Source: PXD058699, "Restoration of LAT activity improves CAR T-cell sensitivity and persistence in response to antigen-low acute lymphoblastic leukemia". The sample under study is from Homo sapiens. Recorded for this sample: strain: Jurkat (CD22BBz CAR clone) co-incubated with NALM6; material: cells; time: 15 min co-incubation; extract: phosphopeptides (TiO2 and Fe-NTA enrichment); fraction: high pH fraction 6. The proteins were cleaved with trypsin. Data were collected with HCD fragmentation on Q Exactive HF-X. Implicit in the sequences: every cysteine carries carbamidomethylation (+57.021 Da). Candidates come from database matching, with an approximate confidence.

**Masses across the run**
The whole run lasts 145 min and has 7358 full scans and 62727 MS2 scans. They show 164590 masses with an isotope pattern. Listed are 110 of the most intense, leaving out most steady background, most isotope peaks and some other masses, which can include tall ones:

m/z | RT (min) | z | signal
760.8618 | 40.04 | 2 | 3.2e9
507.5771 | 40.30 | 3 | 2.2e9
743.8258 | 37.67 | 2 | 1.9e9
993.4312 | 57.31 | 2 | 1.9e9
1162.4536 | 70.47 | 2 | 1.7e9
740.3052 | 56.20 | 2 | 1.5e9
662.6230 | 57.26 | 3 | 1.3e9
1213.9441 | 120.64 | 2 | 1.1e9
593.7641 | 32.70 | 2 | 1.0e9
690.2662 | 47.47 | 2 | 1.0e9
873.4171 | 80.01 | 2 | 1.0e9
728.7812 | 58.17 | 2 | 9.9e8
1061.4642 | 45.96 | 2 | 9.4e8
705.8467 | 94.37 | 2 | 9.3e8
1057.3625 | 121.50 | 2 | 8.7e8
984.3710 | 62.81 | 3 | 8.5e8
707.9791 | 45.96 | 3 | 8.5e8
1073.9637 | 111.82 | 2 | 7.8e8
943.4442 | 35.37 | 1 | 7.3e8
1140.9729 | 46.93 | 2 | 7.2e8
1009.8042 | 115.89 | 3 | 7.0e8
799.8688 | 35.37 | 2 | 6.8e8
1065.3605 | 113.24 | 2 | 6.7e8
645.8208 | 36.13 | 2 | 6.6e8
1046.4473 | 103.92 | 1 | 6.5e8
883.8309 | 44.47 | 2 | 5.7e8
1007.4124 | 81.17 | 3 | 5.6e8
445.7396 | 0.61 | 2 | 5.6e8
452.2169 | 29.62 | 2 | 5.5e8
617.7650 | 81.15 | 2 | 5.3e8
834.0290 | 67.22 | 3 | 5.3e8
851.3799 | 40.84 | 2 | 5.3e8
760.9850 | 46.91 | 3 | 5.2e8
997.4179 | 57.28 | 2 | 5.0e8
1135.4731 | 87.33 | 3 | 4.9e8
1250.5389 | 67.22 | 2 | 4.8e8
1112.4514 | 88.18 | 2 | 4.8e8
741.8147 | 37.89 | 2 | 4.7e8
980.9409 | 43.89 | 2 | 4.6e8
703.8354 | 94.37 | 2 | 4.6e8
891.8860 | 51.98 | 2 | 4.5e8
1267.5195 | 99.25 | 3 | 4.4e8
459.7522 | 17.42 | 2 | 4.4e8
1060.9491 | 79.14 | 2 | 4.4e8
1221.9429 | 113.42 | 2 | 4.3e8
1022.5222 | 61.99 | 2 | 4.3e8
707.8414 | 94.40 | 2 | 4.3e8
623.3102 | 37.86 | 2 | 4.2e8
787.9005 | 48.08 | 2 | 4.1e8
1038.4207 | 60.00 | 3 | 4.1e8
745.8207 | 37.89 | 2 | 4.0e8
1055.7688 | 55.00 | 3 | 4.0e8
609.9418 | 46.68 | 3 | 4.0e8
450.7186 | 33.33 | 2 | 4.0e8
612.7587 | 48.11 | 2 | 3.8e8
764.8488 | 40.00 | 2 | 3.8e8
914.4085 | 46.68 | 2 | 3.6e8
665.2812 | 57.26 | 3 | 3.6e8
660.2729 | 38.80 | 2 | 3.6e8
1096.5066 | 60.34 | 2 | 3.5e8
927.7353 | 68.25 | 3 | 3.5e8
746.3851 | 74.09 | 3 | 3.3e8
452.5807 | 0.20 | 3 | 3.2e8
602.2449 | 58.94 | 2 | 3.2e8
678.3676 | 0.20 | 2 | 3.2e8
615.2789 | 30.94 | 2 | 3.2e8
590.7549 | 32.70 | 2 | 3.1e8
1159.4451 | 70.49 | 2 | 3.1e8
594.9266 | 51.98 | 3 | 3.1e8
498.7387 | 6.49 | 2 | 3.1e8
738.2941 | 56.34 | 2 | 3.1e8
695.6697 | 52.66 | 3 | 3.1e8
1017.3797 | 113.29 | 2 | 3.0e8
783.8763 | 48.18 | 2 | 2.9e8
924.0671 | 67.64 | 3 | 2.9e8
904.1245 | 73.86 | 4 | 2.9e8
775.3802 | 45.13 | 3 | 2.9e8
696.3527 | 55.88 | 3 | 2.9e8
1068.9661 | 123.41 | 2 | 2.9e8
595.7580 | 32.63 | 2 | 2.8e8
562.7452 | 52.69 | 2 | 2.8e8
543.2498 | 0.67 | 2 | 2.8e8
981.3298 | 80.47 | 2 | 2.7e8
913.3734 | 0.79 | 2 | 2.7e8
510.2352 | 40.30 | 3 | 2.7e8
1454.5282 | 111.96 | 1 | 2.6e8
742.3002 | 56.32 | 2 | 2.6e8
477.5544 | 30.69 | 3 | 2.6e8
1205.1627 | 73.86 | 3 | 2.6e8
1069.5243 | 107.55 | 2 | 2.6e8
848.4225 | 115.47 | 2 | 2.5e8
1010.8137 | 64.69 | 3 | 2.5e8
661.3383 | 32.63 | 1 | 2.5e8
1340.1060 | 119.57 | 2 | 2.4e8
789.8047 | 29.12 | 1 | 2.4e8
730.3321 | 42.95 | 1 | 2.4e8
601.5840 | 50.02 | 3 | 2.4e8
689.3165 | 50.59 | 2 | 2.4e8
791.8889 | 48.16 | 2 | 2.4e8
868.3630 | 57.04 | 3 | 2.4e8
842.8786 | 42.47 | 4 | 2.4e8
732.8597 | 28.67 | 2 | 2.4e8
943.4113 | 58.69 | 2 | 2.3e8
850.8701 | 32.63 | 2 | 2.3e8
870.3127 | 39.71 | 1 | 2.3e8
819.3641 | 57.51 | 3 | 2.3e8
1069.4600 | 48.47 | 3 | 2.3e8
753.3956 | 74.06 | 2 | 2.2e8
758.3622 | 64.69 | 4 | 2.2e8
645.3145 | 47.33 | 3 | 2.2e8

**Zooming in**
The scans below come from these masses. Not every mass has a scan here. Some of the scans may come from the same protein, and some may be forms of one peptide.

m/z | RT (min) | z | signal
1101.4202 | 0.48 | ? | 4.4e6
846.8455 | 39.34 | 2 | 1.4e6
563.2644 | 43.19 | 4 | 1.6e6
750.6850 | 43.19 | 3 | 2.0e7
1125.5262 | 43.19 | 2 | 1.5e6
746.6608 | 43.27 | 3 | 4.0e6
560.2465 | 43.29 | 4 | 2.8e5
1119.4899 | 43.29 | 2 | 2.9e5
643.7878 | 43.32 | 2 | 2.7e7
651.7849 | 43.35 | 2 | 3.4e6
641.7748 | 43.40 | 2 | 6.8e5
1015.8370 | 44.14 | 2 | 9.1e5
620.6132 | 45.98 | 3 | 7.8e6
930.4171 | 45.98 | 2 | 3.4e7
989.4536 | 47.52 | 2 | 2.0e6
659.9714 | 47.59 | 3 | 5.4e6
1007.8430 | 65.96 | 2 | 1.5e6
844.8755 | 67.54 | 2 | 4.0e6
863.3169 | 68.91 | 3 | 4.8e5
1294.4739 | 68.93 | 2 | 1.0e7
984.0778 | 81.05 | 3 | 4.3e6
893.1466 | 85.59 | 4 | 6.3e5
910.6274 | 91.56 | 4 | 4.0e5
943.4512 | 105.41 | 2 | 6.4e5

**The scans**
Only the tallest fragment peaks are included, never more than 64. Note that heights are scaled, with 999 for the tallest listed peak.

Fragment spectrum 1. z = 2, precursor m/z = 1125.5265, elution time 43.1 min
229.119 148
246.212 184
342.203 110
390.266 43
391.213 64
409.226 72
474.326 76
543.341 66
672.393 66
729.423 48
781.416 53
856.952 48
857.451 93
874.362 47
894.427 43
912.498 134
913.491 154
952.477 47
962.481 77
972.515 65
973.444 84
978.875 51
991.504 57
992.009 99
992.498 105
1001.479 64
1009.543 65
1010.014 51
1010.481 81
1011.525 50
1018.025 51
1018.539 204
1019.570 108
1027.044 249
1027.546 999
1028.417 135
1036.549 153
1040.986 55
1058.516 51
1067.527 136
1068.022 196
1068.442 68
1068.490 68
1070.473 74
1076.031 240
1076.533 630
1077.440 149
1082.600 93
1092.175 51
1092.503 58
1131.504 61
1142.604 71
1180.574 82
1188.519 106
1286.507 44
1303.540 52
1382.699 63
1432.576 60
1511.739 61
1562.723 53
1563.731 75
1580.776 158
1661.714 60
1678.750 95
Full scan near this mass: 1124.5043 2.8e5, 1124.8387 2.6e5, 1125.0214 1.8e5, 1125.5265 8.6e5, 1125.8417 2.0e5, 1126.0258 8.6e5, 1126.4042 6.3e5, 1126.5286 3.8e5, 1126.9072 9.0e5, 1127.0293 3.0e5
Peak annotations: 409.23 (y3); 729.42 (y6); 1010.48 (y8); 1180.57 (y10); 229.12 (b2); 342.20 (b3); 474.33 (b4); 1070.47 (b9); 391.21 (y3-H2O); 912.50 (y8-H3PO4); 1092.50 (y9-NH3); 1082.60 (y10-H3PO4); 1382.70 (y13-H3PO4); 1511.74 (y14-H3PO4); 1678.75 (y15-H3PO4); 962.48 (y17-H3PO4^2+); 543.34 (b5-H3PO4); 672.39 (b6-H3PO4); 1142.60 (b11-H3PO4); 1001.48 (b18-H3PO4^2+); 1076.53 (prec-H3PO4^2+)
Best match: VELK(+4)S(ph)EANDAVNS(ph)STK(+4)EEK(+4) (good, 85%); VELK(+4)S(ph)EANDAVNSS(ph)TK(+4)EEK(+4) (speculative, 10%)
The fragments leave the site open.
Protein: Protein CASC3 (CASC3, O15234)

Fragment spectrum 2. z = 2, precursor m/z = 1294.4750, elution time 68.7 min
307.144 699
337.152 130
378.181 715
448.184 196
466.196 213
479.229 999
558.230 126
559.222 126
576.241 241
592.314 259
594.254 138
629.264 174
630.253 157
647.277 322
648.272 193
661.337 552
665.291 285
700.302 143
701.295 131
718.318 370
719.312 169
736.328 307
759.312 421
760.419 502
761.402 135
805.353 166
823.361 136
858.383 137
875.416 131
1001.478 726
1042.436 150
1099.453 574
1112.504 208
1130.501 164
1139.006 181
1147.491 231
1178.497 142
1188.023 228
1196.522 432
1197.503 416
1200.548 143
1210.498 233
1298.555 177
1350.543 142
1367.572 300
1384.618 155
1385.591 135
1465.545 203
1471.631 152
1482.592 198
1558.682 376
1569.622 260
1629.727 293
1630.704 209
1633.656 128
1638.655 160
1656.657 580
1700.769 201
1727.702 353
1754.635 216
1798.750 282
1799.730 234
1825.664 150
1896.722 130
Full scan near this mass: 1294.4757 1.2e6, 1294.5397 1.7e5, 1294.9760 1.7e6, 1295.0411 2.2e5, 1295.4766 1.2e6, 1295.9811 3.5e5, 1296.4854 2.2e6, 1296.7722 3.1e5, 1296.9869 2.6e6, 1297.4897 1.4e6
Peak annotations: 307.14 (y2); 378.18 (y3); 479.23 (y4); 592.31 (y5); 759.31 (y6); 858.38 (y7); 466.20 (b5); 594.25 (b6); 665.29 (b7); 736.33 (b8); 823.36 (b9); 661.34 (y6-H3PO4); 1042.44 (y9-H3PO4); 1099.45 (y10-H3PO4); 1298.56 (y12-H3PO4); 1385.59 (y13-H3PO4); 1465.55 (y13-H2O); 1754.64 (y16-H3PO4); 1825.66 (y17-H3PO4); 1896.72 (y18-H3PO4); 448.18 (b5-H2O); 576.24 (b6-H2O); 647.28 (b7-H2O); 718.32 (b8-H2O); 805.35 (b9-H2O)
Best match: GGSYTQAASS(ph)DSAQGS(ph)DVS(ph)LTACK (tentative, 50%); GGSYTQAASSDS(ph)AQGS(ph)DVS(ph)LTACK (tentative, 45%); GGSYTQAAS(ph)SDSAQGS(ph)DVS(ph)LTACK (speculative, 5%)
The fragments leave the site open.
Protein: HLA class I histocompatibility antigen, A alpha chain (HLA-A, P04439)

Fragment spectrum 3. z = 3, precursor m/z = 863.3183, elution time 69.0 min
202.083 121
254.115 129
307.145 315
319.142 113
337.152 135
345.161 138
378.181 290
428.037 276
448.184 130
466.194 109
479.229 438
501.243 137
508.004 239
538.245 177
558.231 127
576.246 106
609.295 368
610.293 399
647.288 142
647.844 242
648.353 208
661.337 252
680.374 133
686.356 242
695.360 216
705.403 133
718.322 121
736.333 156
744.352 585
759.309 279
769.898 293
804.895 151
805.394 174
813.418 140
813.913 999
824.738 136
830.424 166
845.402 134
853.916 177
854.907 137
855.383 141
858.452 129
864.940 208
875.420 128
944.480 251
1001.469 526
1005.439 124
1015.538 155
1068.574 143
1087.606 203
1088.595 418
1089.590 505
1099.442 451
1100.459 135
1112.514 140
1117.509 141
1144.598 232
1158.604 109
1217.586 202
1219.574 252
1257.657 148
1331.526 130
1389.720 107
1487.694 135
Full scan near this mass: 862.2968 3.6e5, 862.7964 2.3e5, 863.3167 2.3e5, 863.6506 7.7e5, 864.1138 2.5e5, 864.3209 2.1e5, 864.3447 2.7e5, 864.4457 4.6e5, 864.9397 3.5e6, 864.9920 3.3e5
Peak annotations: 307.15 (y2); 378.18 (y3); 479.23 (y4); 759.31 (y6); 202.08 (b3); 466.19 (b5); 736.33 (b8); 661.34 (y6-H3PO4); 1099.44 (y10-H3PO4); 448.18 (b5-H2O); 576.25 (b6-H2O); 718.32 (b8-H2O)
Best match: GGSYTQAASSDS(ph)AQGS(ph)DVS(ph)LTACK (tentative, 50%); GGSYTQAASS(ph)DSAQGS(ph)DVS(ph)LTACK (speculative, 25%); GGSYTQAAS(ph)SDSAQGS(ph)DVS(ph)LTACK (speculative, 15%)
The fragments leave the site open.
Protein: HLA class I histocompatibility antigen, A alpha chain (HLA-A, P04439)

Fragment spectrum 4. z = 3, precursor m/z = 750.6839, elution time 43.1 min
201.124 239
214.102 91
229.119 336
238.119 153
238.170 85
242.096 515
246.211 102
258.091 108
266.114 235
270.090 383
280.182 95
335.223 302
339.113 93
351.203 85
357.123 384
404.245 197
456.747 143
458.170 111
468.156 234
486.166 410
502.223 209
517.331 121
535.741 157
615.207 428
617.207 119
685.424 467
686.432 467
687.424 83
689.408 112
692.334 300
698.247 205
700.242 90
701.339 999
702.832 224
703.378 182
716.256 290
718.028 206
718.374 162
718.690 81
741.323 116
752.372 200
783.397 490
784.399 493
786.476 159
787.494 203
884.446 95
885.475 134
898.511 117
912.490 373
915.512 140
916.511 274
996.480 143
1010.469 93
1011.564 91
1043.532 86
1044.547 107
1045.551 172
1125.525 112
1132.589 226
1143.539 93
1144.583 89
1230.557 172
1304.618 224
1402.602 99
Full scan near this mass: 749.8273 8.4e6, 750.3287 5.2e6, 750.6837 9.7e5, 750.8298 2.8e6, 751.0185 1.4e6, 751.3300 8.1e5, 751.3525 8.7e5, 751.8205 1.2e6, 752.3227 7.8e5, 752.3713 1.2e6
Peak annotations: 280.18 (y2); 1010.47 (y8); 229.12 (b2); 535.74 (b9^2+); 912.49 (y8-H3PO4); 456.75 (y8-H3PO4^2+); 1011.56 (y9-H3PO4); 1043.53 (b10-H3PO4); 201.12 (a2); 718.03 (prec-H3PO4^3+); 1125.53 (prec^2+)
Best match: VELK(+4)S(ph)EANDAVNSS(ph)TK(+4)EEK(+4) (speculative, 30%); VELK(+4)S(ph)EANDAVNS(ph)STK(+4)EEK(+4) (speculative, 25%); VELK(+4)S(ph)EANDAVNSST(ph)K(+4)EEK(+4) (speculative, 20%)
The fragments leave the site open.
Protein: Protein CASC3 (CASC3, O15234), if the peptide is right

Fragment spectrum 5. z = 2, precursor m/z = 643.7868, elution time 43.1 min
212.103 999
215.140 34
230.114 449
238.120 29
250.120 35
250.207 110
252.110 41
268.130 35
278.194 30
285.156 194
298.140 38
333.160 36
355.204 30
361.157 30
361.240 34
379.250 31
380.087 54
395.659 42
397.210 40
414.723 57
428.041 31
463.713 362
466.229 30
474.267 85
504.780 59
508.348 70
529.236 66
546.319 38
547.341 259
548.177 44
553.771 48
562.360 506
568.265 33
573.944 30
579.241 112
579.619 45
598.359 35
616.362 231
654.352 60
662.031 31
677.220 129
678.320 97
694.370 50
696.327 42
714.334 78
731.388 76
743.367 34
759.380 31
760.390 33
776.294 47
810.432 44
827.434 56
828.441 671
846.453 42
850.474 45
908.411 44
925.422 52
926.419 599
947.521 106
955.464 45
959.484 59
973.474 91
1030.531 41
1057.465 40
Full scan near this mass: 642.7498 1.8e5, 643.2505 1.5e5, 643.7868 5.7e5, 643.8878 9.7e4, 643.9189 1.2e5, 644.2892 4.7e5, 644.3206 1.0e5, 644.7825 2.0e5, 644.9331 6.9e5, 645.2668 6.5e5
Peak annotations: 250.21 (y2); 379.25 (y3); 547.34 (y5); 714.33 (y6); 926.42 (y8); 463.71 (y8^2+); 1057.47 (y9); 529.24 (y9^2+); 230.11 (b3); 361.16 (b4); 361.24 (y3-H2O); 616.36 (y6-H3PO4); 696.33 (y6-H2O); 731.39 (y7-H3PO4); 828.44 (y8-H3PO4); 908.41 (y8-H2O); 414.72 (y8-H3PO4^2+); 959.48 (y9-H3PO4); 212.10 (b3-H2O); 333.16 (a4); 298.14 (internal-PAE); 380.09 (internal-PDS(ph)); 397.21 (internal-PAEV); 548.18 (internal-PDS(ph)PA); 677.22 (internal-PDS(ph)PAE)
Best match: ASAMPDS(ph)PAEVK(+4) (firm, 99%)
Protein: Protein CBFA2T3 (CBFA2T3, O75081)

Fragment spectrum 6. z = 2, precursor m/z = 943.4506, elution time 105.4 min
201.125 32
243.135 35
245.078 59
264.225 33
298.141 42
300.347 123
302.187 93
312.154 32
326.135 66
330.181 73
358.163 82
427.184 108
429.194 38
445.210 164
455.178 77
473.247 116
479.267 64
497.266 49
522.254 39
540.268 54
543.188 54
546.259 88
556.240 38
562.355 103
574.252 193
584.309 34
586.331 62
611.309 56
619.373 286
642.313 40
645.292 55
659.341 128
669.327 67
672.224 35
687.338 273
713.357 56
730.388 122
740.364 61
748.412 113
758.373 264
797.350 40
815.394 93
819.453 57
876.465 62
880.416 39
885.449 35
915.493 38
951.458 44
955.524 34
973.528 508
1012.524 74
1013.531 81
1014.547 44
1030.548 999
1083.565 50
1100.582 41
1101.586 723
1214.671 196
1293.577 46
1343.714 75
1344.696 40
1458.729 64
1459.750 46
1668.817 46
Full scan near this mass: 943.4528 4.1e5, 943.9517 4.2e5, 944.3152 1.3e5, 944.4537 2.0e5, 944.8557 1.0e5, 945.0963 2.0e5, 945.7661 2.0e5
Peak annotations: 264.23 (y2); 562.36 (y5); 619.37 (y6); 748.41 (y7); 819.45 (y8); 876.47 (y9); 973.53 (y10); 1030.55 (y11); 1101.59 (y12); 1214.67 (y13); 1343.71 (y14); 1458.73 (y15); 543.19 (b4); 672.22 (b5); 955.52 (y10-H2O); 1013.53 (y11-NH3); 1083.57 (y12-H2O); 330.18 (b3-H3PO4); 445.21 (b4-H3PO4); 574.25 (b5-H3PO4); 687.34 (b6-H3PO4); 758.37 (b7-H3PO4); 815.39 (b8-H3PO4); 243.14 (internal-EL); 245.08 (internal-DE); 358.16 (internal-LDE)
Best match: FS(ph)LDELAGPGAEGPSNLK(+4) (firm, 99%)
Protein: E3 ubiquitin-protein ligase RNF8 (RNF8, O76064)

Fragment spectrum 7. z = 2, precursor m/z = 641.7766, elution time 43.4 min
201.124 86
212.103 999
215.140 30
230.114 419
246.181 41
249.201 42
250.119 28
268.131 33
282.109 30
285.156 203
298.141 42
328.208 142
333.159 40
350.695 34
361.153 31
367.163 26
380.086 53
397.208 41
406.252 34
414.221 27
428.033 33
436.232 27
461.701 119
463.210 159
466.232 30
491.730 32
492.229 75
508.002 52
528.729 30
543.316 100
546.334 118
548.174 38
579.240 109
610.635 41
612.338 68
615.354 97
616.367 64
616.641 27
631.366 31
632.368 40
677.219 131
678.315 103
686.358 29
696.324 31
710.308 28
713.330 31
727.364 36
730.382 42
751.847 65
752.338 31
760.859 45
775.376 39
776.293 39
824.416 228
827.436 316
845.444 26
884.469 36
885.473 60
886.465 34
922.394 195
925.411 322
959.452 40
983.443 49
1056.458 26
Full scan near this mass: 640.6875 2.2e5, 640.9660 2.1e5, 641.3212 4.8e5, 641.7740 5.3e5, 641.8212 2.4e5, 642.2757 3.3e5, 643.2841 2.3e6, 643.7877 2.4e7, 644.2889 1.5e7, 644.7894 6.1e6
Compared with scan 5, this peptide measures about 4.02 Da lighter. The peaks in common include that scan's b3 and b4. Shifted by that mass, divided by the ion's charge: that scan's y2 to 246.18, y5 to 543.32, y6 to 710.31, y8 to 922.39, y8^2+ to 461.70.
Peak annotations: 246.18 (y2); 543.32 (y5); 710.31 (y6); 922.39 (y8); 461.70 (y8^2+); 230.11 (b3); 361.15 (b4); 612.34 (y6-H3PO4); 727.36 (y7-H3PO4); 824.42 (y8-H3PO4); 212.10 (b3-H2O); 333.16 (a4); 298.14 (internal-PAE); 380.09 (internal-PDS(ph)); 397.21 (internal-PAEV); 548.17 (internal-PDS(ph)PA); 677.22 (internal-PDS(ph)PAE)
Best match: ASAMPDS(ph)PAEVK (firm, 99%)
Protein: Protein CBFA2T3 (CBFA2T3, O75081)

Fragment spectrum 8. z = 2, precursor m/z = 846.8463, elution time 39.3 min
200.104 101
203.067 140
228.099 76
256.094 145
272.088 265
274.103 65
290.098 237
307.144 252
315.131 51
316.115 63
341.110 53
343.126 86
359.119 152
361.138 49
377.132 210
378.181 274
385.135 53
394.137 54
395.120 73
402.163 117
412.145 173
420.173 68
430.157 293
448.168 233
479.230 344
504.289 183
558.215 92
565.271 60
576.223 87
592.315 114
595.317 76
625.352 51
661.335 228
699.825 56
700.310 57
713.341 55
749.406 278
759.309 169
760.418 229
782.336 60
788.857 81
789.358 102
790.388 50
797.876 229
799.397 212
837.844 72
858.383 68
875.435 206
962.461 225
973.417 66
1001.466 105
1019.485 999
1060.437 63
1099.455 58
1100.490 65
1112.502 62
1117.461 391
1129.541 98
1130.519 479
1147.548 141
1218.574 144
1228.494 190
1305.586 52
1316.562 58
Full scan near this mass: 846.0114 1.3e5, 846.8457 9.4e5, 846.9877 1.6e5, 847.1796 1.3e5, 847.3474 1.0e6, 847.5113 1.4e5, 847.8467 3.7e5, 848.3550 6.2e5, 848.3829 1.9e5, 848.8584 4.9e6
Peak annotations: 307.14 (y2); 378.18 (y3); 479.23 (y4); 592.32 (y5); 759.31 (y6); 858.38 (y7); 973.42 (y8); 1060.44 (y9); 1117.46 (y10); 1316.56 (y12); 290.10 (b3); 377.13 (b4); 448.17 (b5); 576.22 (b6); 661.34 (y6-H3PO4); 875.44 (y8-H3PO4); 962.46 (y9-H3PO4); 1019.49 (y10-H3PO4); 1099.46 (y10-H2O); 1147.55 (y11-H3PO4); 1228.49 (y11-NH3); 1218.57 (y12-H3PO4); 272.09 (b3-H2O); 359.12 (b4-H2O); 430.16 (b5-H2O); 558.22 (b6-H2O); 420.17 (a5); 837.84 (prec-H2O^2+); 200.10 (internal-AQ); 203.07 (internal-SD); 256.09 (internal-DSA-H2O); 274.10 (internal-DSA); 361.14 (internal-SDSA); 402.16 (internal-DSAQ)
Best match: SSDSAQGSDVS(ph)LTACK (firm, 98%)
Protein: HLA class I histocompatibility antigen, A alpha chain (HLA-A, P04439)

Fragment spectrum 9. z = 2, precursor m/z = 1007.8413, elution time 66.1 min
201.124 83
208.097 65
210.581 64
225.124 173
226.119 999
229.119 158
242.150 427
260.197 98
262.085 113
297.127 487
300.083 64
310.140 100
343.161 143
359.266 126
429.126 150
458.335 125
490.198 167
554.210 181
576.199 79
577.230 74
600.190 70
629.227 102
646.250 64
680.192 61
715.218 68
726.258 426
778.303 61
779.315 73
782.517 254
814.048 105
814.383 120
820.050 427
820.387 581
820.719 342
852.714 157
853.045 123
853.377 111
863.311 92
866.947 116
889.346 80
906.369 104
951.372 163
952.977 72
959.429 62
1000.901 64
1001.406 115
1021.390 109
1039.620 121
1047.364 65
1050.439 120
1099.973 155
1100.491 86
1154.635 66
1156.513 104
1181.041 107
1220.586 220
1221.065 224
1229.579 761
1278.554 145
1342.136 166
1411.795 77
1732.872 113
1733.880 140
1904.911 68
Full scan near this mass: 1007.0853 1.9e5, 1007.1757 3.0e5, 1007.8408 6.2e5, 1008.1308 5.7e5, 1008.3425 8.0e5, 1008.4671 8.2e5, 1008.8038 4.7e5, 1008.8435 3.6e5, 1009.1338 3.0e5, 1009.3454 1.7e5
Peak annotations: 297.13 (y2); 229.12 (b2); 343.16 (b3); 490.20 (b4); 577.23 (b5); 778.30 (b7); 906.37 (b8); 1021.39 (b9); 646.25 (b6-H2O); 889.35 (b8-NH3); 201.12 (a2)
Best match: VENM(ox)SSNQDGNDS(ph)DEFM (good, 90%)
Protein: Coiled-coil domain-containing protein 25 (CCDC25, Q86WR0)

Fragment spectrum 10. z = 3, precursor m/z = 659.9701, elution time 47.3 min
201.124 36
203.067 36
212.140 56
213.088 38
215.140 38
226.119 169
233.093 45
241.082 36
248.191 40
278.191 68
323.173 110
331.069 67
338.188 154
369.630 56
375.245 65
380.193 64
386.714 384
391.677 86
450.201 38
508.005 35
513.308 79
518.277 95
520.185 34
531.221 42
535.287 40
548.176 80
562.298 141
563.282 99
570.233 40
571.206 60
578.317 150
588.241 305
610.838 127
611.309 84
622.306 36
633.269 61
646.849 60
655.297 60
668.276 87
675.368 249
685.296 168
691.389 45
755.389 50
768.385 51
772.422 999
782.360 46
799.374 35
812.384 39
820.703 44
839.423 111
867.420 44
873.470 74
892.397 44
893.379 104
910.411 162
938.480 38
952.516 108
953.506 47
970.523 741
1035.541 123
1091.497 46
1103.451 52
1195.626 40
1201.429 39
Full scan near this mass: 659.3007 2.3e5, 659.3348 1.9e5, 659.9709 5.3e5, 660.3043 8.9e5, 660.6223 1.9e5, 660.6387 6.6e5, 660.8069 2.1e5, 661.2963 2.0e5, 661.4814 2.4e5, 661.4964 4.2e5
Peak annotations: 578.32 (y4); 675.37 (y5); 338.19 (y5^2+); 772.42 (y6); 386.71 (y6^2+); 873.47 (y7); 970.52 (y8); 1195.63 (y10); 646.85 (y11^2+); 331.07 (b2); 755.39 (y6-NH3); 952.52 (y8-H2O); 233.09 (b2-H3PO4); 531.22 (b5-H3PO4); 588.24 (b6-H3PO4); 685.30 (b7-H3PO4); 910.41 (b9-H3PO4); 226.12 (internal-PQ); 323.17 (internal-PPQ); 380.19 (internal-GPPQ)
Best match: YS(ph)PSNGPPQPTPPPHYR(+6) (good, 95%); YSPS(ph)NGPPQPTPPPHYR(+6) (speculative, 5%)
The fragments leave the site open.
Protein: Protein CBFA2T3 (CBFA2T3, O75081)

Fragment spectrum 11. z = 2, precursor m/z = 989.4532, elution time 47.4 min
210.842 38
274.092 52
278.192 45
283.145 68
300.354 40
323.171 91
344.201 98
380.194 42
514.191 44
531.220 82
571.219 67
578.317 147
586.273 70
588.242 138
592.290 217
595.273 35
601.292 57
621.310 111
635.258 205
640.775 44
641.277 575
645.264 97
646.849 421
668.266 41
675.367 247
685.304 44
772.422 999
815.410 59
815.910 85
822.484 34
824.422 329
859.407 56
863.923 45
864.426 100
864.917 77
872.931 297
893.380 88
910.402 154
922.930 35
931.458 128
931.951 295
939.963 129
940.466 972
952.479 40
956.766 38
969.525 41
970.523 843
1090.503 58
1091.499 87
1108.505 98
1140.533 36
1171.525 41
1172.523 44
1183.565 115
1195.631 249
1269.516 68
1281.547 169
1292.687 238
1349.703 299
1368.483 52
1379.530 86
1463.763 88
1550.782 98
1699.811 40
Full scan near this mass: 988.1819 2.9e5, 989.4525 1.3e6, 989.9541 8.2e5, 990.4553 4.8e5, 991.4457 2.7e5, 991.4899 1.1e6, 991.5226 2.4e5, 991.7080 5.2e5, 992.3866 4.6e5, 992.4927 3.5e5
The same neutral mass as scan 10, at another charge and at about the same time. Recurring here: scan 10's y4, y5, y6, y8, y10 and y11^2+.
Peak annotations: 344.20 (y2); 578.32 (y4); 675.37 (y5); 772.42 (y6); 970.52 (y8); 1195.63 (y10); 1292.69 (y11); 646.85 (y11^2+); 1349.70 (y12); 1463.76 (y13); 1550.78 (y14); 824.42 (y15^2+); 815.41 (y15-H2O^2+); 815.91 (y15-NH3^2+); 531.22 (b5-H3PO4); 588.24 (b6-H3PO4); 685.30 (b7-H3PO4); 910.40 (b9-H3PO4); 1108.51 (b11-H3PO4); 940.47 (prec-H3PO4^2+); 323.17 (internal-PPQ); 380.19 (internal-GPPQ); 592.29 (internal-PPPHY)
Best match: YS(ph)PSNGPPQPTPPPHYR(+6) (firm, 99%)
Protein: Protein CBFA2T3 (CBFA2T3, O75081)

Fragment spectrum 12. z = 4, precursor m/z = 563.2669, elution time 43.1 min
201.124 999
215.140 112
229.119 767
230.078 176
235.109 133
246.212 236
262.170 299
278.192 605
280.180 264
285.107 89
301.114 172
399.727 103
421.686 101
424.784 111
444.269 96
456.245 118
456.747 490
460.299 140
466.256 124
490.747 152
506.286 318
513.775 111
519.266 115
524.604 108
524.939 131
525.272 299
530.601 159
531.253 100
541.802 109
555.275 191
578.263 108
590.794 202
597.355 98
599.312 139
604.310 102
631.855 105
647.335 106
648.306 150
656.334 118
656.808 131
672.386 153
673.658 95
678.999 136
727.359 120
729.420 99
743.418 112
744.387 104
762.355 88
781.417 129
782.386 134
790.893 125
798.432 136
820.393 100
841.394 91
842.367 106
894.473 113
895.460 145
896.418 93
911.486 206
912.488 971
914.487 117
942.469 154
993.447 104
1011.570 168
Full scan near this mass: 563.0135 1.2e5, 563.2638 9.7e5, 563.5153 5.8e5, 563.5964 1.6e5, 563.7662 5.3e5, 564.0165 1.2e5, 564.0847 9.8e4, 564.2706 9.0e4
Peak annotations: 280.18 (y2); 729.42 (y6); 896.42 (y7); 555.28 (y9^2+); 590.79 (y10^2+); 648.31 (y11^2+); 229.12 (b2); 841.39 (b7); 262.17 (y2-H2O); 798.43 (y7-H3PO4); 399.73 (y7-H3PO4^2+); 912.49 (y8-H3PO4); 993.45 (y8-NH3); 456.75 (y8-H3PO4^2+); 1011.57 (y9-H3PO4); 506.29 (y9-H3PO4^2+); 541.80 (y10-H3PO4^2+); 599.31 (y11-H3PO4^2+); 656.33 (y12-H3PO4^2+); 672.39 (b6-H3PO4); 743.42 (b7-H3PO4); 201.12 (a2); 230.08 (internal-ND); 246.21 (internal-LK(+4)); 301.11 (internal-AND)
Best match: VELK(+4)S(ph)EANDAVNS(ph)STK(+4)EEK(+4) (good, 85%); VELK(+4)S(ph)EANDAVNSS(ph)TK(+4)EEK(+4) (speculative, 5%)
The fragments leave the site open.
Protein: Protein CASC3 (CASC3, O15234)

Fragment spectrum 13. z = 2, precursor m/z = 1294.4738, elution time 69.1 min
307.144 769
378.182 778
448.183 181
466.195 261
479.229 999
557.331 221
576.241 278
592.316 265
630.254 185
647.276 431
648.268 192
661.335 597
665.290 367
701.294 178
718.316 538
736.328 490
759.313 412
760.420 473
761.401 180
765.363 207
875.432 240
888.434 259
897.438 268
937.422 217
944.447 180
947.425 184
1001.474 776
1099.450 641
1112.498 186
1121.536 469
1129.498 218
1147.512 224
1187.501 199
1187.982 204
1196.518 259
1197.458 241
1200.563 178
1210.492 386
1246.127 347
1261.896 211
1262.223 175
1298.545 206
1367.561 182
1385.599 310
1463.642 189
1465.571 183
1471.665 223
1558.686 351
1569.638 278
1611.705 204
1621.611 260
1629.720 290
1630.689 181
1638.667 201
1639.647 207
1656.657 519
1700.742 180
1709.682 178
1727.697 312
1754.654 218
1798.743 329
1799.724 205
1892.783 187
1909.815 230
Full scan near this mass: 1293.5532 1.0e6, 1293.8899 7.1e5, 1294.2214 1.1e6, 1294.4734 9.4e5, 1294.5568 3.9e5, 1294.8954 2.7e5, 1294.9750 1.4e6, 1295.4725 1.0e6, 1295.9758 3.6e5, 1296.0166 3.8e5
Compared with scan 8, this peptide measures about 895.25 Da heavier. The peaks in common include that scan's y2, y3, y4, y5 and y6.
Peak annotations: 307.14 (y2); 378.18 (y3); 479.23 (y4); 592.32 (y5); 759.31 (y6); 466.20 (b5); 665.29 (b7); 736.33 (b8); 661.34 (y6-H3PO4); 875.43 (y8-H3PO4); 1099.45 (y10-H3PO4); 1298.55 (y12-H3PO4); 448.18 (b5-H2O); 576.24 (b6-H2O); 647.28 (b7-H2O); 648.27 (b7-NH3); 718.32 (b8-H2O)
Best match: GGSYTQAASS(ph)DSAQGS(ph)DVS(ph)LTACK (tentative, 55%); GGSYTQAAS(ph)SDSAQGS(ph)DVS(ph)LTACK (speculative, 35%); GGSYTQAASSDS(ph)AQGS(ph)DVS(ph)LTACK (speculative, 10%)
The fragments leave the site open.
Protein: HLA class I histocompatibility antigen, A alpha chain (HLA-A, P04439)

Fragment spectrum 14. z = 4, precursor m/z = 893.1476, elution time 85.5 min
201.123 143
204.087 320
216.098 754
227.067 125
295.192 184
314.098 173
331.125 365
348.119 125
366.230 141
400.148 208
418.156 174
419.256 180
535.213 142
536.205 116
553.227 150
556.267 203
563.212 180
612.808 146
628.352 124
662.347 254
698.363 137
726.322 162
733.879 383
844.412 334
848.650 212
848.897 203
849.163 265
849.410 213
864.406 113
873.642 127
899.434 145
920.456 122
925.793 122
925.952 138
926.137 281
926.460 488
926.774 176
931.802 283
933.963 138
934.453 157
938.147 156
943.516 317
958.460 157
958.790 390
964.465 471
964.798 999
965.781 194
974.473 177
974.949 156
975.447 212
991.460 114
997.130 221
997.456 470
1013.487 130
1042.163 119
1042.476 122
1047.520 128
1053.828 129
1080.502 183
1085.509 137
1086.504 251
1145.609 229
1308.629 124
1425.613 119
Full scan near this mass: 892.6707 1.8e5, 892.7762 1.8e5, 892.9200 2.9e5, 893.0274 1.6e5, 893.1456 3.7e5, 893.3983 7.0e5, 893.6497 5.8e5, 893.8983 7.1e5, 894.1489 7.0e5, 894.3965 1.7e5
Peak annotations: 295.19 (y3); 366.23 (y4); 1145.61 (y11); 733.88 (y14^2+); 974.95 (y18^2+); 997.13 (y27^3+); 1080.50 (y29^3+); 216.10 (b2); 331.13 (b3); 418.16 (b4); 925.95 (y18-H3PO4^2+); 314.10 (b3-NH3); 400.15 (b4-H2O); 563.21 (b5-H2O); 975.45 (y18^2+ isotope); 997.46 (y27^3+ isotope)
Best match: SQDSYPVS(ph)PR(+6)PFSSPSMS(ph)PSHGMNIHNLASGK(+4) (speculative, 35%); SQDSYPVSPR(+6)PFSS(ph)PSMS(ph)PSHGMNIHNLASGK(+4) (speculative, 30%); SQDSYPVSPR(+6)PFSS(ph)PS(ph)MSPSHGMNIHNLASGK(+4) (speculative, 5%); SQDSYPVS(ph)PR(+6)PFSSPS(ph)MSPSHGMNIHNLASGK(+4) (speculative, 5%)
The fragments leave the site open.
Protein: Ran-binding protein 9 (RANBP9, Q96S59), if the peptide is right

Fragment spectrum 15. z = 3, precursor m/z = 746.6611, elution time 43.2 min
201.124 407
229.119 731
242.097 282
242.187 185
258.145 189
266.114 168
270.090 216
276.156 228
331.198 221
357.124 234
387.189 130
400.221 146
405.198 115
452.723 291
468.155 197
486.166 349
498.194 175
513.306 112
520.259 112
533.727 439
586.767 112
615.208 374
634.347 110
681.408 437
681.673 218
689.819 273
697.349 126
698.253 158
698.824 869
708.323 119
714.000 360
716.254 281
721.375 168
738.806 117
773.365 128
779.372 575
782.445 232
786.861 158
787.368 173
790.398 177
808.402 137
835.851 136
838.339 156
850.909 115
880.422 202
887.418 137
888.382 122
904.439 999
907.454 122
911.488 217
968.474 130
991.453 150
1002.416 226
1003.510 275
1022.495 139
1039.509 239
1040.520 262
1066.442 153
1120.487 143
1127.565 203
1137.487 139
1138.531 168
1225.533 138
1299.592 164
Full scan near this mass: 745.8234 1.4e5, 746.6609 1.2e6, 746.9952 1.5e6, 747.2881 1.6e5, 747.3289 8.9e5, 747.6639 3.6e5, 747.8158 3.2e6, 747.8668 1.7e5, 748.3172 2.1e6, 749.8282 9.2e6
Peak annotations: 276.16 (y2); 405.20 (y3); 634.35 (y5); 721.38 (y6); 888.38 (y7); 1002.42 (y8); 586.77 (y10^2+); 229.12 (b2); 1066.44 (b9); 533.73 (b9^2+); 1137.49 (b10); 258.15 (y2-H2O); 387.19 (y3-H2O); 790.40 (y7-H3PO4); 904.44 (y8-H3PO4); 452.72 (y8-H3PO4^2+); 1003.51 (y9-H3PO4); 835.85 (y15-H3PO4^2+); 968.47 (b9-H3PO4); 1039.51 (b10-H3PO4); 520.26 (b10-H3PO4^2+); 201.12 (a2); 714.00 (prec-H3PO4^3+); 242.19 (internal-LK); 1040.52 (b10-H3PO4 isotope)
Best match: VELKS(ph)EANDAVNS(ph)STKEEK (good, 90%); VELKS(ph)EANDAVNSS(ph)TKEEK (speculative, 10%)
The fragments leave the site open.
Protein: Protein CASC3 (CASC3, O15234)

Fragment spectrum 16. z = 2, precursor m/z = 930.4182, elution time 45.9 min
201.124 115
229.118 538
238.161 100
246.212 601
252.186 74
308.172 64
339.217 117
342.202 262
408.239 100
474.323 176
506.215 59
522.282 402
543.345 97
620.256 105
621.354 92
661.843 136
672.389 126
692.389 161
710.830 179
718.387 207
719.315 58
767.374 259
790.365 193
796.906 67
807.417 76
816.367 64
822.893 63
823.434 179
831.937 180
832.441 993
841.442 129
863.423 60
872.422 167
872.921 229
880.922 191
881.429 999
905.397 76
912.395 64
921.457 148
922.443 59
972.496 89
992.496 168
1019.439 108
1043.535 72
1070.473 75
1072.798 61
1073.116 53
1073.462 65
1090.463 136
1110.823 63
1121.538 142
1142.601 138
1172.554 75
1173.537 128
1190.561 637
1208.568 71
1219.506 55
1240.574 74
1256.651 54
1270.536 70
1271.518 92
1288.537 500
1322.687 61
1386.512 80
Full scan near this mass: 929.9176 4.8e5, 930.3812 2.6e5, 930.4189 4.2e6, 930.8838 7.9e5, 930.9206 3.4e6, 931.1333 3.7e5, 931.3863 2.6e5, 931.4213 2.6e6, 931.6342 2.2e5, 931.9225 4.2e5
Compared with scan 1, the neutral mass is about 390.22 Da lighter. The peaks in common include scan 1's b2, b3, b4 and b9. Shifted by that mass: that scan's y8 to 620.26 (y5 here), y10 to 790.37 (y7 here).
Peak annotations: 252.19 (y2); 339.22 (y3); 506.22 (y4); 620.26 (y5); 790.37 (y7); 905.40 (y8); 1019.44 (y9); 1090.46 (y10); 1219.51 (y11); 1386.51 (y12); 816.37 (y14^2+); 229.12 (b2); 342.20 (b3); 474.32 (b4); 1070.47 (b9); 1240.57 (b11); 408.24 (y4-H3PO4); 522.28 (y5-H3PO4); 621.35 (y6-H3PO4); 692.39 (y7-H3PO4); 807.42 (y8-H3PO4); 921.46 (y9-H3PO4); 992.50 (y10-H3PO4); 1121.54 (y11-H3PO4); 1288.54 (y12-H3PO4); 710.83 (y13-H3PO4^2+); 767.37 (y14-H3PO4^2+); 543.35 (b5-H3PO4); 672.39 (b6-H3PO4); 972.50 (b9-H3PO4); 1043.54 (b10-H3PO4); 1142.60 (b11-H3PO4); 1256.65 (b12-H3PO4); 201.12 (a2); 881.43 (prec-H3PO4^2+); 246.21 (internal-LK(+4))
Best match: VELK(+4)S(ph)EANDAVNS(ph)STK(+4) (fair, 80%); VELK(+4)S(ph)EANDAVNSS(ph)TK(+4) (speculative, 15%)
The fragments leave the site open.
Protein: Protein CASC3 (CASC3, O15234)

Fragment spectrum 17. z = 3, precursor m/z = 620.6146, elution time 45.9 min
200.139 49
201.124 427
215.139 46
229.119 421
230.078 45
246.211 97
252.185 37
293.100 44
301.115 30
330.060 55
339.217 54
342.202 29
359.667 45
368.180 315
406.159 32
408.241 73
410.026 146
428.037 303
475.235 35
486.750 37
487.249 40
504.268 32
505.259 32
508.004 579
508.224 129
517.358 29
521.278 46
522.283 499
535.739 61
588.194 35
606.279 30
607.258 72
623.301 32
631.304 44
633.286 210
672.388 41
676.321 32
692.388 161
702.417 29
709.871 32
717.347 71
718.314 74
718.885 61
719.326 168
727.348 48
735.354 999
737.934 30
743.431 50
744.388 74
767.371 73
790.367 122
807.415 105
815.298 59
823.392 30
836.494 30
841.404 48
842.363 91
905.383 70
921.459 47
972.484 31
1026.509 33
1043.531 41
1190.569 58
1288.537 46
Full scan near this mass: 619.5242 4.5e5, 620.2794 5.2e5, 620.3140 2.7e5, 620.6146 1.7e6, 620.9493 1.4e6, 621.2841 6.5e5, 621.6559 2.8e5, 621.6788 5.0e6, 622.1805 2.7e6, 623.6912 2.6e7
Against scan 1, the neutral mass is about 390.22 Da lighter. Shared peaks include that scan's b2 and b3. Shifted by that mass: that scan's y10 to 790.37 (y7 here).
Peak annotations: 252.19 (y2); 339.22 (y3); 719.33 (y6); 790.37 (y7); 905.38 (y8); 229.12 (b2); 342.20 (b3); 841.40 (b7); 535.74 (b9^2+); 408.24 (y4-H3PO4); 522.28 (y5-H3PO4); 692.39 (y7-H3PO4); 807.42 (y8-H3PO4); 921.46 (y9-H3PO4); 1288.54 (y12-H3PO4); 767.37 (y14-H3PO4^2+); 672.39 (b6-H3PO4); 743.43 (b7-H3PO4); 823.39 (b7-H2O); 972.48 (b9-H3PO4); 486.75 (b9-H3PO4^2+); 1043.53 (b10-H3PO4); 201.12 (a2); 301.12 (internal-AND); 487.25 (b9-H3PO4^2+ isotope)
Best match: VELK(+4)S(ph)EANDAVNS(ph)STK(+4) (good, 95%); VELK(+4)S(ph)EANDAVNSS(ph)TK(+4) (speculative, 5%)
The fragments leave the site open.
Protein: Protein CASC3 (CASC3, O15234)

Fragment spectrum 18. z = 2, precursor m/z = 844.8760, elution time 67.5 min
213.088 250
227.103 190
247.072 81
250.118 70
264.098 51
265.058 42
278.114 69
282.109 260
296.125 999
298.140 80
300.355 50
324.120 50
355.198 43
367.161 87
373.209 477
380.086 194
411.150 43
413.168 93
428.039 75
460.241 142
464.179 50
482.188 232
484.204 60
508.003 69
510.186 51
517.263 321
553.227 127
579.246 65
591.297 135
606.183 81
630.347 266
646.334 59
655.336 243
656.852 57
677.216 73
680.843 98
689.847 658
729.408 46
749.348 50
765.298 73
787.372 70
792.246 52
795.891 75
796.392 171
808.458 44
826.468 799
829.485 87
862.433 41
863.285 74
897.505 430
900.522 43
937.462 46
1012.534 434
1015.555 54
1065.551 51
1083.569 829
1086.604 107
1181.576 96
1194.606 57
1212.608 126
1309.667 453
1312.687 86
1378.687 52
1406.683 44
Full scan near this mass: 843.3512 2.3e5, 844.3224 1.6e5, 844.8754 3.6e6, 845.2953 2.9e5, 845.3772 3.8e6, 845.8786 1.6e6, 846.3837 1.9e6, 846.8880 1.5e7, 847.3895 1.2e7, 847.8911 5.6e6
Peak annotations: 373.21 (y3); 460.24 (y4); 517.26 (y5); 630.35 (y6); 729.41 (y7); 826.47 (y8); 897.51 (y9); 1012.53 (y10); 1083.57 (y11); 1212.61 (y12); 1309.67 (y13); 655.34 (y13^2+); 213.09 (b2); 380.09 (b3); 606.18 (b5); 677.22 (b6); 792.25 (b7); 863.29 (b8); 355.20 (y3-H2O); 808.46 (y8-H2O); 1065.55 (y11-H2O); 1194.61 (y12-H2O); 646.33 (y13-H2O^2+); 1378.69 (y14-H3PO4); 689.85 (y14-H3PO4^2+); 282.11 (b3-H3PO4); 579.25 (b6-H3PO4); 795.89 (prec-H3PO4^2+); 227.10 (internal-PE); 265.06 (internal-PS(ph)); 298.14 (internal-PEA); 413.17 (internal-PEAD); 484.20 (internal-PEADA)
Best match: DPS(ph)PEADAPVLGSPEK (firm, 99%)
Protein: Protein CASC3 (CASC3, O15234)

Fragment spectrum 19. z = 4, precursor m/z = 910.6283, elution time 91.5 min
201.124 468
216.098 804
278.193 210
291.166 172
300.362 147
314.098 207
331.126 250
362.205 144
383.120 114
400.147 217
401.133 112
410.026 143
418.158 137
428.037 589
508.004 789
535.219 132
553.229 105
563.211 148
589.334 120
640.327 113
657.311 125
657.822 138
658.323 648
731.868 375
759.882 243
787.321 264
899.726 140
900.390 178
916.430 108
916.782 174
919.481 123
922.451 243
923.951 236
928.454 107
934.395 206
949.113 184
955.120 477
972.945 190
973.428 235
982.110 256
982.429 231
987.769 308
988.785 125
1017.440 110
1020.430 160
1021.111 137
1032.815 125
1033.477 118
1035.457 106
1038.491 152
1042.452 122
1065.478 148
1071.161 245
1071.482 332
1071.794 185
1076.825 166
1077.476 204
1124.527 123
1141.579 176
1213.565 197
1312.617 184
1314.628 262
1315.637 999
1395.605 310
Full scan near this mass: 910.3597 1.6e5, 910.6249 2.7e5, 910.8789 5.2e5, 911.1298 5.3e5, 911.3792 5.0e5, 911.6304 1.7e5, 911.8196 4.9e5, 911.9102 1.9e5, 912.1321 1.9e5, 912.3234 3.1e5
Peak annotations: 291.17 (y3); 362.21 (y4); 589.33 (y6); 1141.58 (y11); 731.87 (y14^2+); 1020.43 (y27^3+); 216.10 (b2); 331.13 (b3); 418.16 (b4); 314.10 (b3-NH3); 400.15 (b4-H2O); 401.13 (b4-NH3); 563.21 (b5-H2O)
Best match: SQDSYPVS(ph)PRPFSS(ph)PSMS(ph)PSHGMNIHNLASGK (tentative, 45%); SQDSYPVS(ph)PRPFSS(ph)PS(ph)MSPSHGMNIHNLASGK (speculative, 10%); SQDSYPVS(ph)PRPFS(ph)SPSMS(ph)PSHGMNIHNLASGK (speculative, 10%); SQDSYPVSPRPFS(ph)S(ph)PSMS(ph)PSHGMNIHNLASGK (speculative, 5%)
The fragments leave the site open.
Protein: Ran-binding protein 9 (RANBP9, Q96S59), if the peptide is right

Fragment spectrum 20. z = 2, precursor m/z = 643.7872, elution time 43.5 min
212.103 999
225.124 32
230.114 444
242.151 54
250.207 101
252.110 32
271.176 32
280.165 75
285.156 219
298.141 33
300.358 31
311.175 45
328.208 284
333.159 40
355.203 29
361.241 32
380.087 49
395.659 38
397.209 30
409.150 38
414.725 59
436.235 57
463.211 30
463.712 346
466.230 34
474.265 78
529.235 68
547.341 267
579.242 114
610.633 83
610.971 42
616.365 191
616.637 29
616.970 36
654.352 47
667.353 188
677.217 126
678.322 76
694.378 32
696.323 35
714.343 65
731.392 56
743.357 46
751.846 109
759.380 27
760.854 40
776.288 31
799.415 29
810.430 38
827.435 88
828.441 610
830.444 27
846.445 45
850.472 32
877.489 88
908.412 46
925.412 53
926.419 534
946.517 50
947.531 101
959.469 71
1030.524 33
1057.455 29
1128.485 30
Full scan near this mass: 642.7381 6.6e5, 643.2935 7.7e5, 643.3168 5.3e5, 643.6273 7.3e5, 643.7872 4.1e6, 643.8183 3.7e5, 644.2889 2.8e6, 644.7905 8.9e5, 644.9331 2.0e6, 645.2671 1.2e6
The same precursor as scan 5 and at about the same time. The peaks in common include that scan's b3, y2, y5, y6, y8, y8^2+, y9 and y9^2+.
Peak annotations: 250.21 (y2); 547.34 (y5); 714.34 (y6); 926.42 (y8); 463.71 (y8^2+); 1057.46 (y9); 529.24 (y9^2+); 1128.49 (y10); 230.11 (b3); 361.24 (y3-H2O); 616.37 (y6-H3PO4); 696.32 (y6-H2O); 731.39 (y7-H3PO4); 828.44 (y8-H3PO4); 908.41 (y8-H2O); 414.73 (y8-H3PO4^2+); 1030.52 (y10-H3PO4); 212.10 (b3-H2O); 298.14 (internal-PAE); 380.09 (internal-PDS(ph)); 397.21 (internal-PAEV); 677.22 (internal-PDS(ph)PAE)
Best match: ASAMPDS(ph)PAEVK(+4) (firm, 99%)
Protein: Protein CBFA2T3 (CBFA2T3, O75081)

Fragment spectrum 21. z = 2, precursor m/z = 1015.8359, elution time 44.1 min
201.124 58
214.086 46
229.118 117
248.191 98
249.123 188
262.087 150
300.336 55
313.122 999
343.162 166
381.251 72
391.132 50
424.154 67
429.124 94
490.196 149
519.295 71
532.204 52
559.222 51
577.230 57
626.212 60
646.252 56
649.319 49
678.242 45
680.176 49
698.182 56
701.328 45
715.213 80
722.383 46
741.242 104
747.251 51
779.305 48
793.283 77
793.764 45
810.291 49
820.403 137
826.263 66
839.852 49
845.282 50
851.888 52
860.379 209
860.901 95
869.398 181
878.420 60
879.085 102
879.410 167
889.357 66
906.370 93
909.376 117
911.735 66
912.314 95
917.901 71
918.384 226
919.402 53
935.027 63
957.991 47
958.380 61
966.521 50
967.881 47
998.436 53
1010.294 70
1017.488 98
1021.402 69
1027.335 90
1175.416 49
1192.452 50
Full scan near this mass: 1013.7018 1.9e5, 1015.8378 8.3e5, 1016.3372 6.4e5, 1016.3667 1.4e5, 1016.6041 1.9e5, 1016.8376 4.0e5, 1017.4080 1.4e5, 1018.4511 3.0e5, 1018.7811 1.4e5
Compared with scan 9, this peptide measures about 15.99 Da heavier. Shared peaks include scan 9's b2, b3, b4, b5, b8 and b9. Moved by the same mass: that scan's y2 to 313.12.
Peak annotations: 313.12 (y2); 1010.29 (y8); 229.12 (b2); 343.16 (b3); 490.20 (b4); 577.23 (b5); 906.37 (b8); 1021.40 (b9); 1192.45 (b11); 249.12 (y2-CH4SO); 424.15 (y3-H2O); 626.21 (y5-H3PO4); 741.24 (y6-H3PO4); 912.31 (y8-H3PO4); 1027.34 (y9-H3PO4); 559.22 (b5-H2O); 646.25 (b6-H2O); 1175.42 (b11-NH3); 201.12 (a2); 391.13 (internal-ENM(ox))
Best match: VENM(ox)SSNQDGNDS(ph)DEFM(ox) (firm, 99%)
Protein: Coiled-coil domain-containing protein 25 (CCDC25, Q86WR0)

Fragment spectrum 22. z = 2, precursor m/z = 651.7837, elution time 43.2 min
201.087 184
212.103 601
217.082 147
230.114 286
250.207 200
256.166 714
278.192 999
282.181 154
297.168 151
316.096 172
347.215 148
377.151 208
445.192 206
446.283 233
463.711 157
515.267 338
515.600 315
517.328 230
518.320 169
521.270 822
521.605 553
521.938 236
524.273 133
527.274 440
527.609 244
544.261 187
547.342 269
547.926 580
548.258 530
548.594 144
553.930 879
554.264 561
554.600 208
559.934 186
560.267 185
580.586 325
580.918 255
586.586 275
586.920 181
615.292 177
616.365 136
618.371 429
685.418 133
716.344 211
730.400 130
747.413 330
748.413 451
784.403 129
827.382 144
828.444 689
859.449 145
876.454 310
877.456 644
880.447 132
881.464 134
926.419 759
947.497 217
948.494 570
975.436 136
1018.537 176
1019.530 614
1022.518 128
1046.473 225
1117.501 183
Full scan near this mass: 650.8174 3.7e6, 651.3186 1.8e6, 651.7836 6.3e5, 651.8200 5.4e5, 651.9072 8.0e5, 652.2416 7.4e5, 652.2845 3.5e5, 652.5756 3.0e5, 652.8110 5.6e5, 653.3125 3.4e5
Against scan 20, the neutral mass is about 15.99 Da heavier. The peaks in common include that scan's b3, y2, y5, y8 and y8^2+.
Peak annotations: 250.21 (y2); 547.34 (y5); 926.42 (y8); 463.71 (y8^2+); 230.11 (b3); 377.15 (b4); 616.37 (y6-H3PO4); 828.44 (y8-H3PO4); 212.10 (b3-H2O)
Best match: ASAM(ox)PDS(ph)PAEVK(+4) (fair, 75%)
Protein: Protein CBFA2T3 (CBFA2T3, O75081), if the peptide is right

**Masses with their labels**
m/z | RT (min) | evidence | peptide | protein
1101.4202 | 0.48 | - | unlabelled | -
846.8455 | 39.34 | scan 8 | SSDSAQGSDVS(ph)LTACK | HLA-A
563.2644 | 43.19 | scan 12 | VELK(+4)S(ph)EANDAVNS(ph)STK(+4)EEK(+4) (site uncertain) | CASC3
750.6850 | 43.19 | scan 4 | VELK(+4)S(ph)EANDAVNSS(ph)TK(+4)EEK(+4) (only a guess) | CASC3, if the peptide is right
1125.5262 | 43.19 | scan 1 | VELK(+4)S(ph)EANDAVNS(ph)STK(+4)EEK(+4) (site uncertain) | CASC3
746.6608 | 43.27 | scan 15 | VELKS(ph)EANDAVNS(ph)STKEEK (site uncertain) | CASC3
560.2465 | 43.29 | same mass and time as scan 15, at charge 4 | VELKS(ph)EANDAVNS(ph)STKEEK (site uncertain) | CASC3
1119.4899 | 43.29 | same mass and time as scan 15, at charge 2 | VELKS(ph)EANDAVNS(ph)STKEEK (site uncertain) | CASC3
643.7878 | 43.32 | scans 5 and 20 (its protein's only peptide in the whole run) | ASAMPDS(ph)PAEVK(+4) | CBFA2T3 (rests on one peptide)
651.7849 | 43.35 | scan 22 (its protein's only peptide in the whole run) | ASAM(ox)PDS(ph)PAEVK(+4) (uncertain) | CBFA2T3, if the peptide is right (rests on one peptide)
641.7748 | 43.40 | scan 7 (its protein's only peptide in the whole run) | ASAMPDS(ph)PAEVK | CBFA2T3 (rests on one peptide)
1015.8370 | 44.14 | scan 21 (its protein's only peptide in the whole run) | VENM(ox)SSNQDGNDS(ph)DEFM(ox) | CCDC25 (rests on one peptide)
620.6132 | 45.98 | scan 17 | VELK(+4)S(ph)EANDAVNS(ph)STK(+4) (site uncertain) | CASC3
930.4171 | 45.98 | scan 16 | VELK(+4)S(ph)EANDAVNS(ph)STK(+4) (site uncertain) | CASC3
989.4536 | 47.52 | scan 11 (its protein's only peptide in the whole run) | YS(ph)PSNGPPQPTPPPHYR(+6) | CBFA2T3 (rests on one peptide)
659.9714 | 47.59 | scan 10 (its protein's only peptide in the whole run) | YS(ph)PSNGPPQPTPPPHYR(+6) (site uncertain) | CBFA2T3 (rests on one peptide)
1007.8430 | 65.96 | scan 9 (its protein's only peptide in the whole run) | VENM(ox)SSNQDGNDS(ph)DEFM | CCDC25 (rests on one peptide)
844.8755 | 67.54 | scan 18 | DPS(ph)PEADAPVLGSPEK | CASC3
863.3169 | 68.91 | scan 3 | GGSYTQAASSDS(ph)AQGS(ph)DVS(ph)LTACK (site uncertain) | HLA-A
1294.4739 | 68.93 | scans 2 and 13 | GGSYTQAASS(ph)DSAQGS(ph)DVS(ph)LTACK (site uncertain) | HLA-A
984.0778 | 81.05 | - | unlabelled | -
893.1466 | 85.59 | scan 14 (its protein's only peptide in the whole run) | SQDSYPVS(ph)PR(+6)PFSSPSMS(ph)PSHGMNIHNLASGK(+4) (only a guess) | RANBP9, if the peptide is right (rests on one peptide)
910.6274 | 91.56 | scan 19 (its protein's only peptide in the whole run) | SQDSYPVS(ph)PRPFSS(ph)PSMS(ph)PSHGMNIHNLASGK (only a guess) | RANBP9, if the peptide is right (rests on one peptide)
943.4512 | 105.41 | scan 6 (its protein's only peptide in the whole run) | FS(ph)LDELAGPGAEGPSNLK(+4) | RNF8 (rests on one peptide)

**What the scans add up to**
- Scans 1, 12, 15, 16, 17 and 18: 3 peptides of Protein CASC3 (CASC3, O15234). These scans cover residues 113-131 and 361-376 of its 703 residues. Scan 4 may belong here too.
- Scans 2, 3, 8 and 13: 2 peptides of HLA class I histocompatibility antigen, A alpha chain (HLA-A, P04439). These scans cover residues 341-364 of its 365 residues.
- Scans 5, 7, 10, 11 and 20: 2 peptides of Protein CBFA2T3 (CBFA2T3, O75081). These scans cover residues 59-70 and 327-343 of its 653 residues. Scan 22 may belong here too.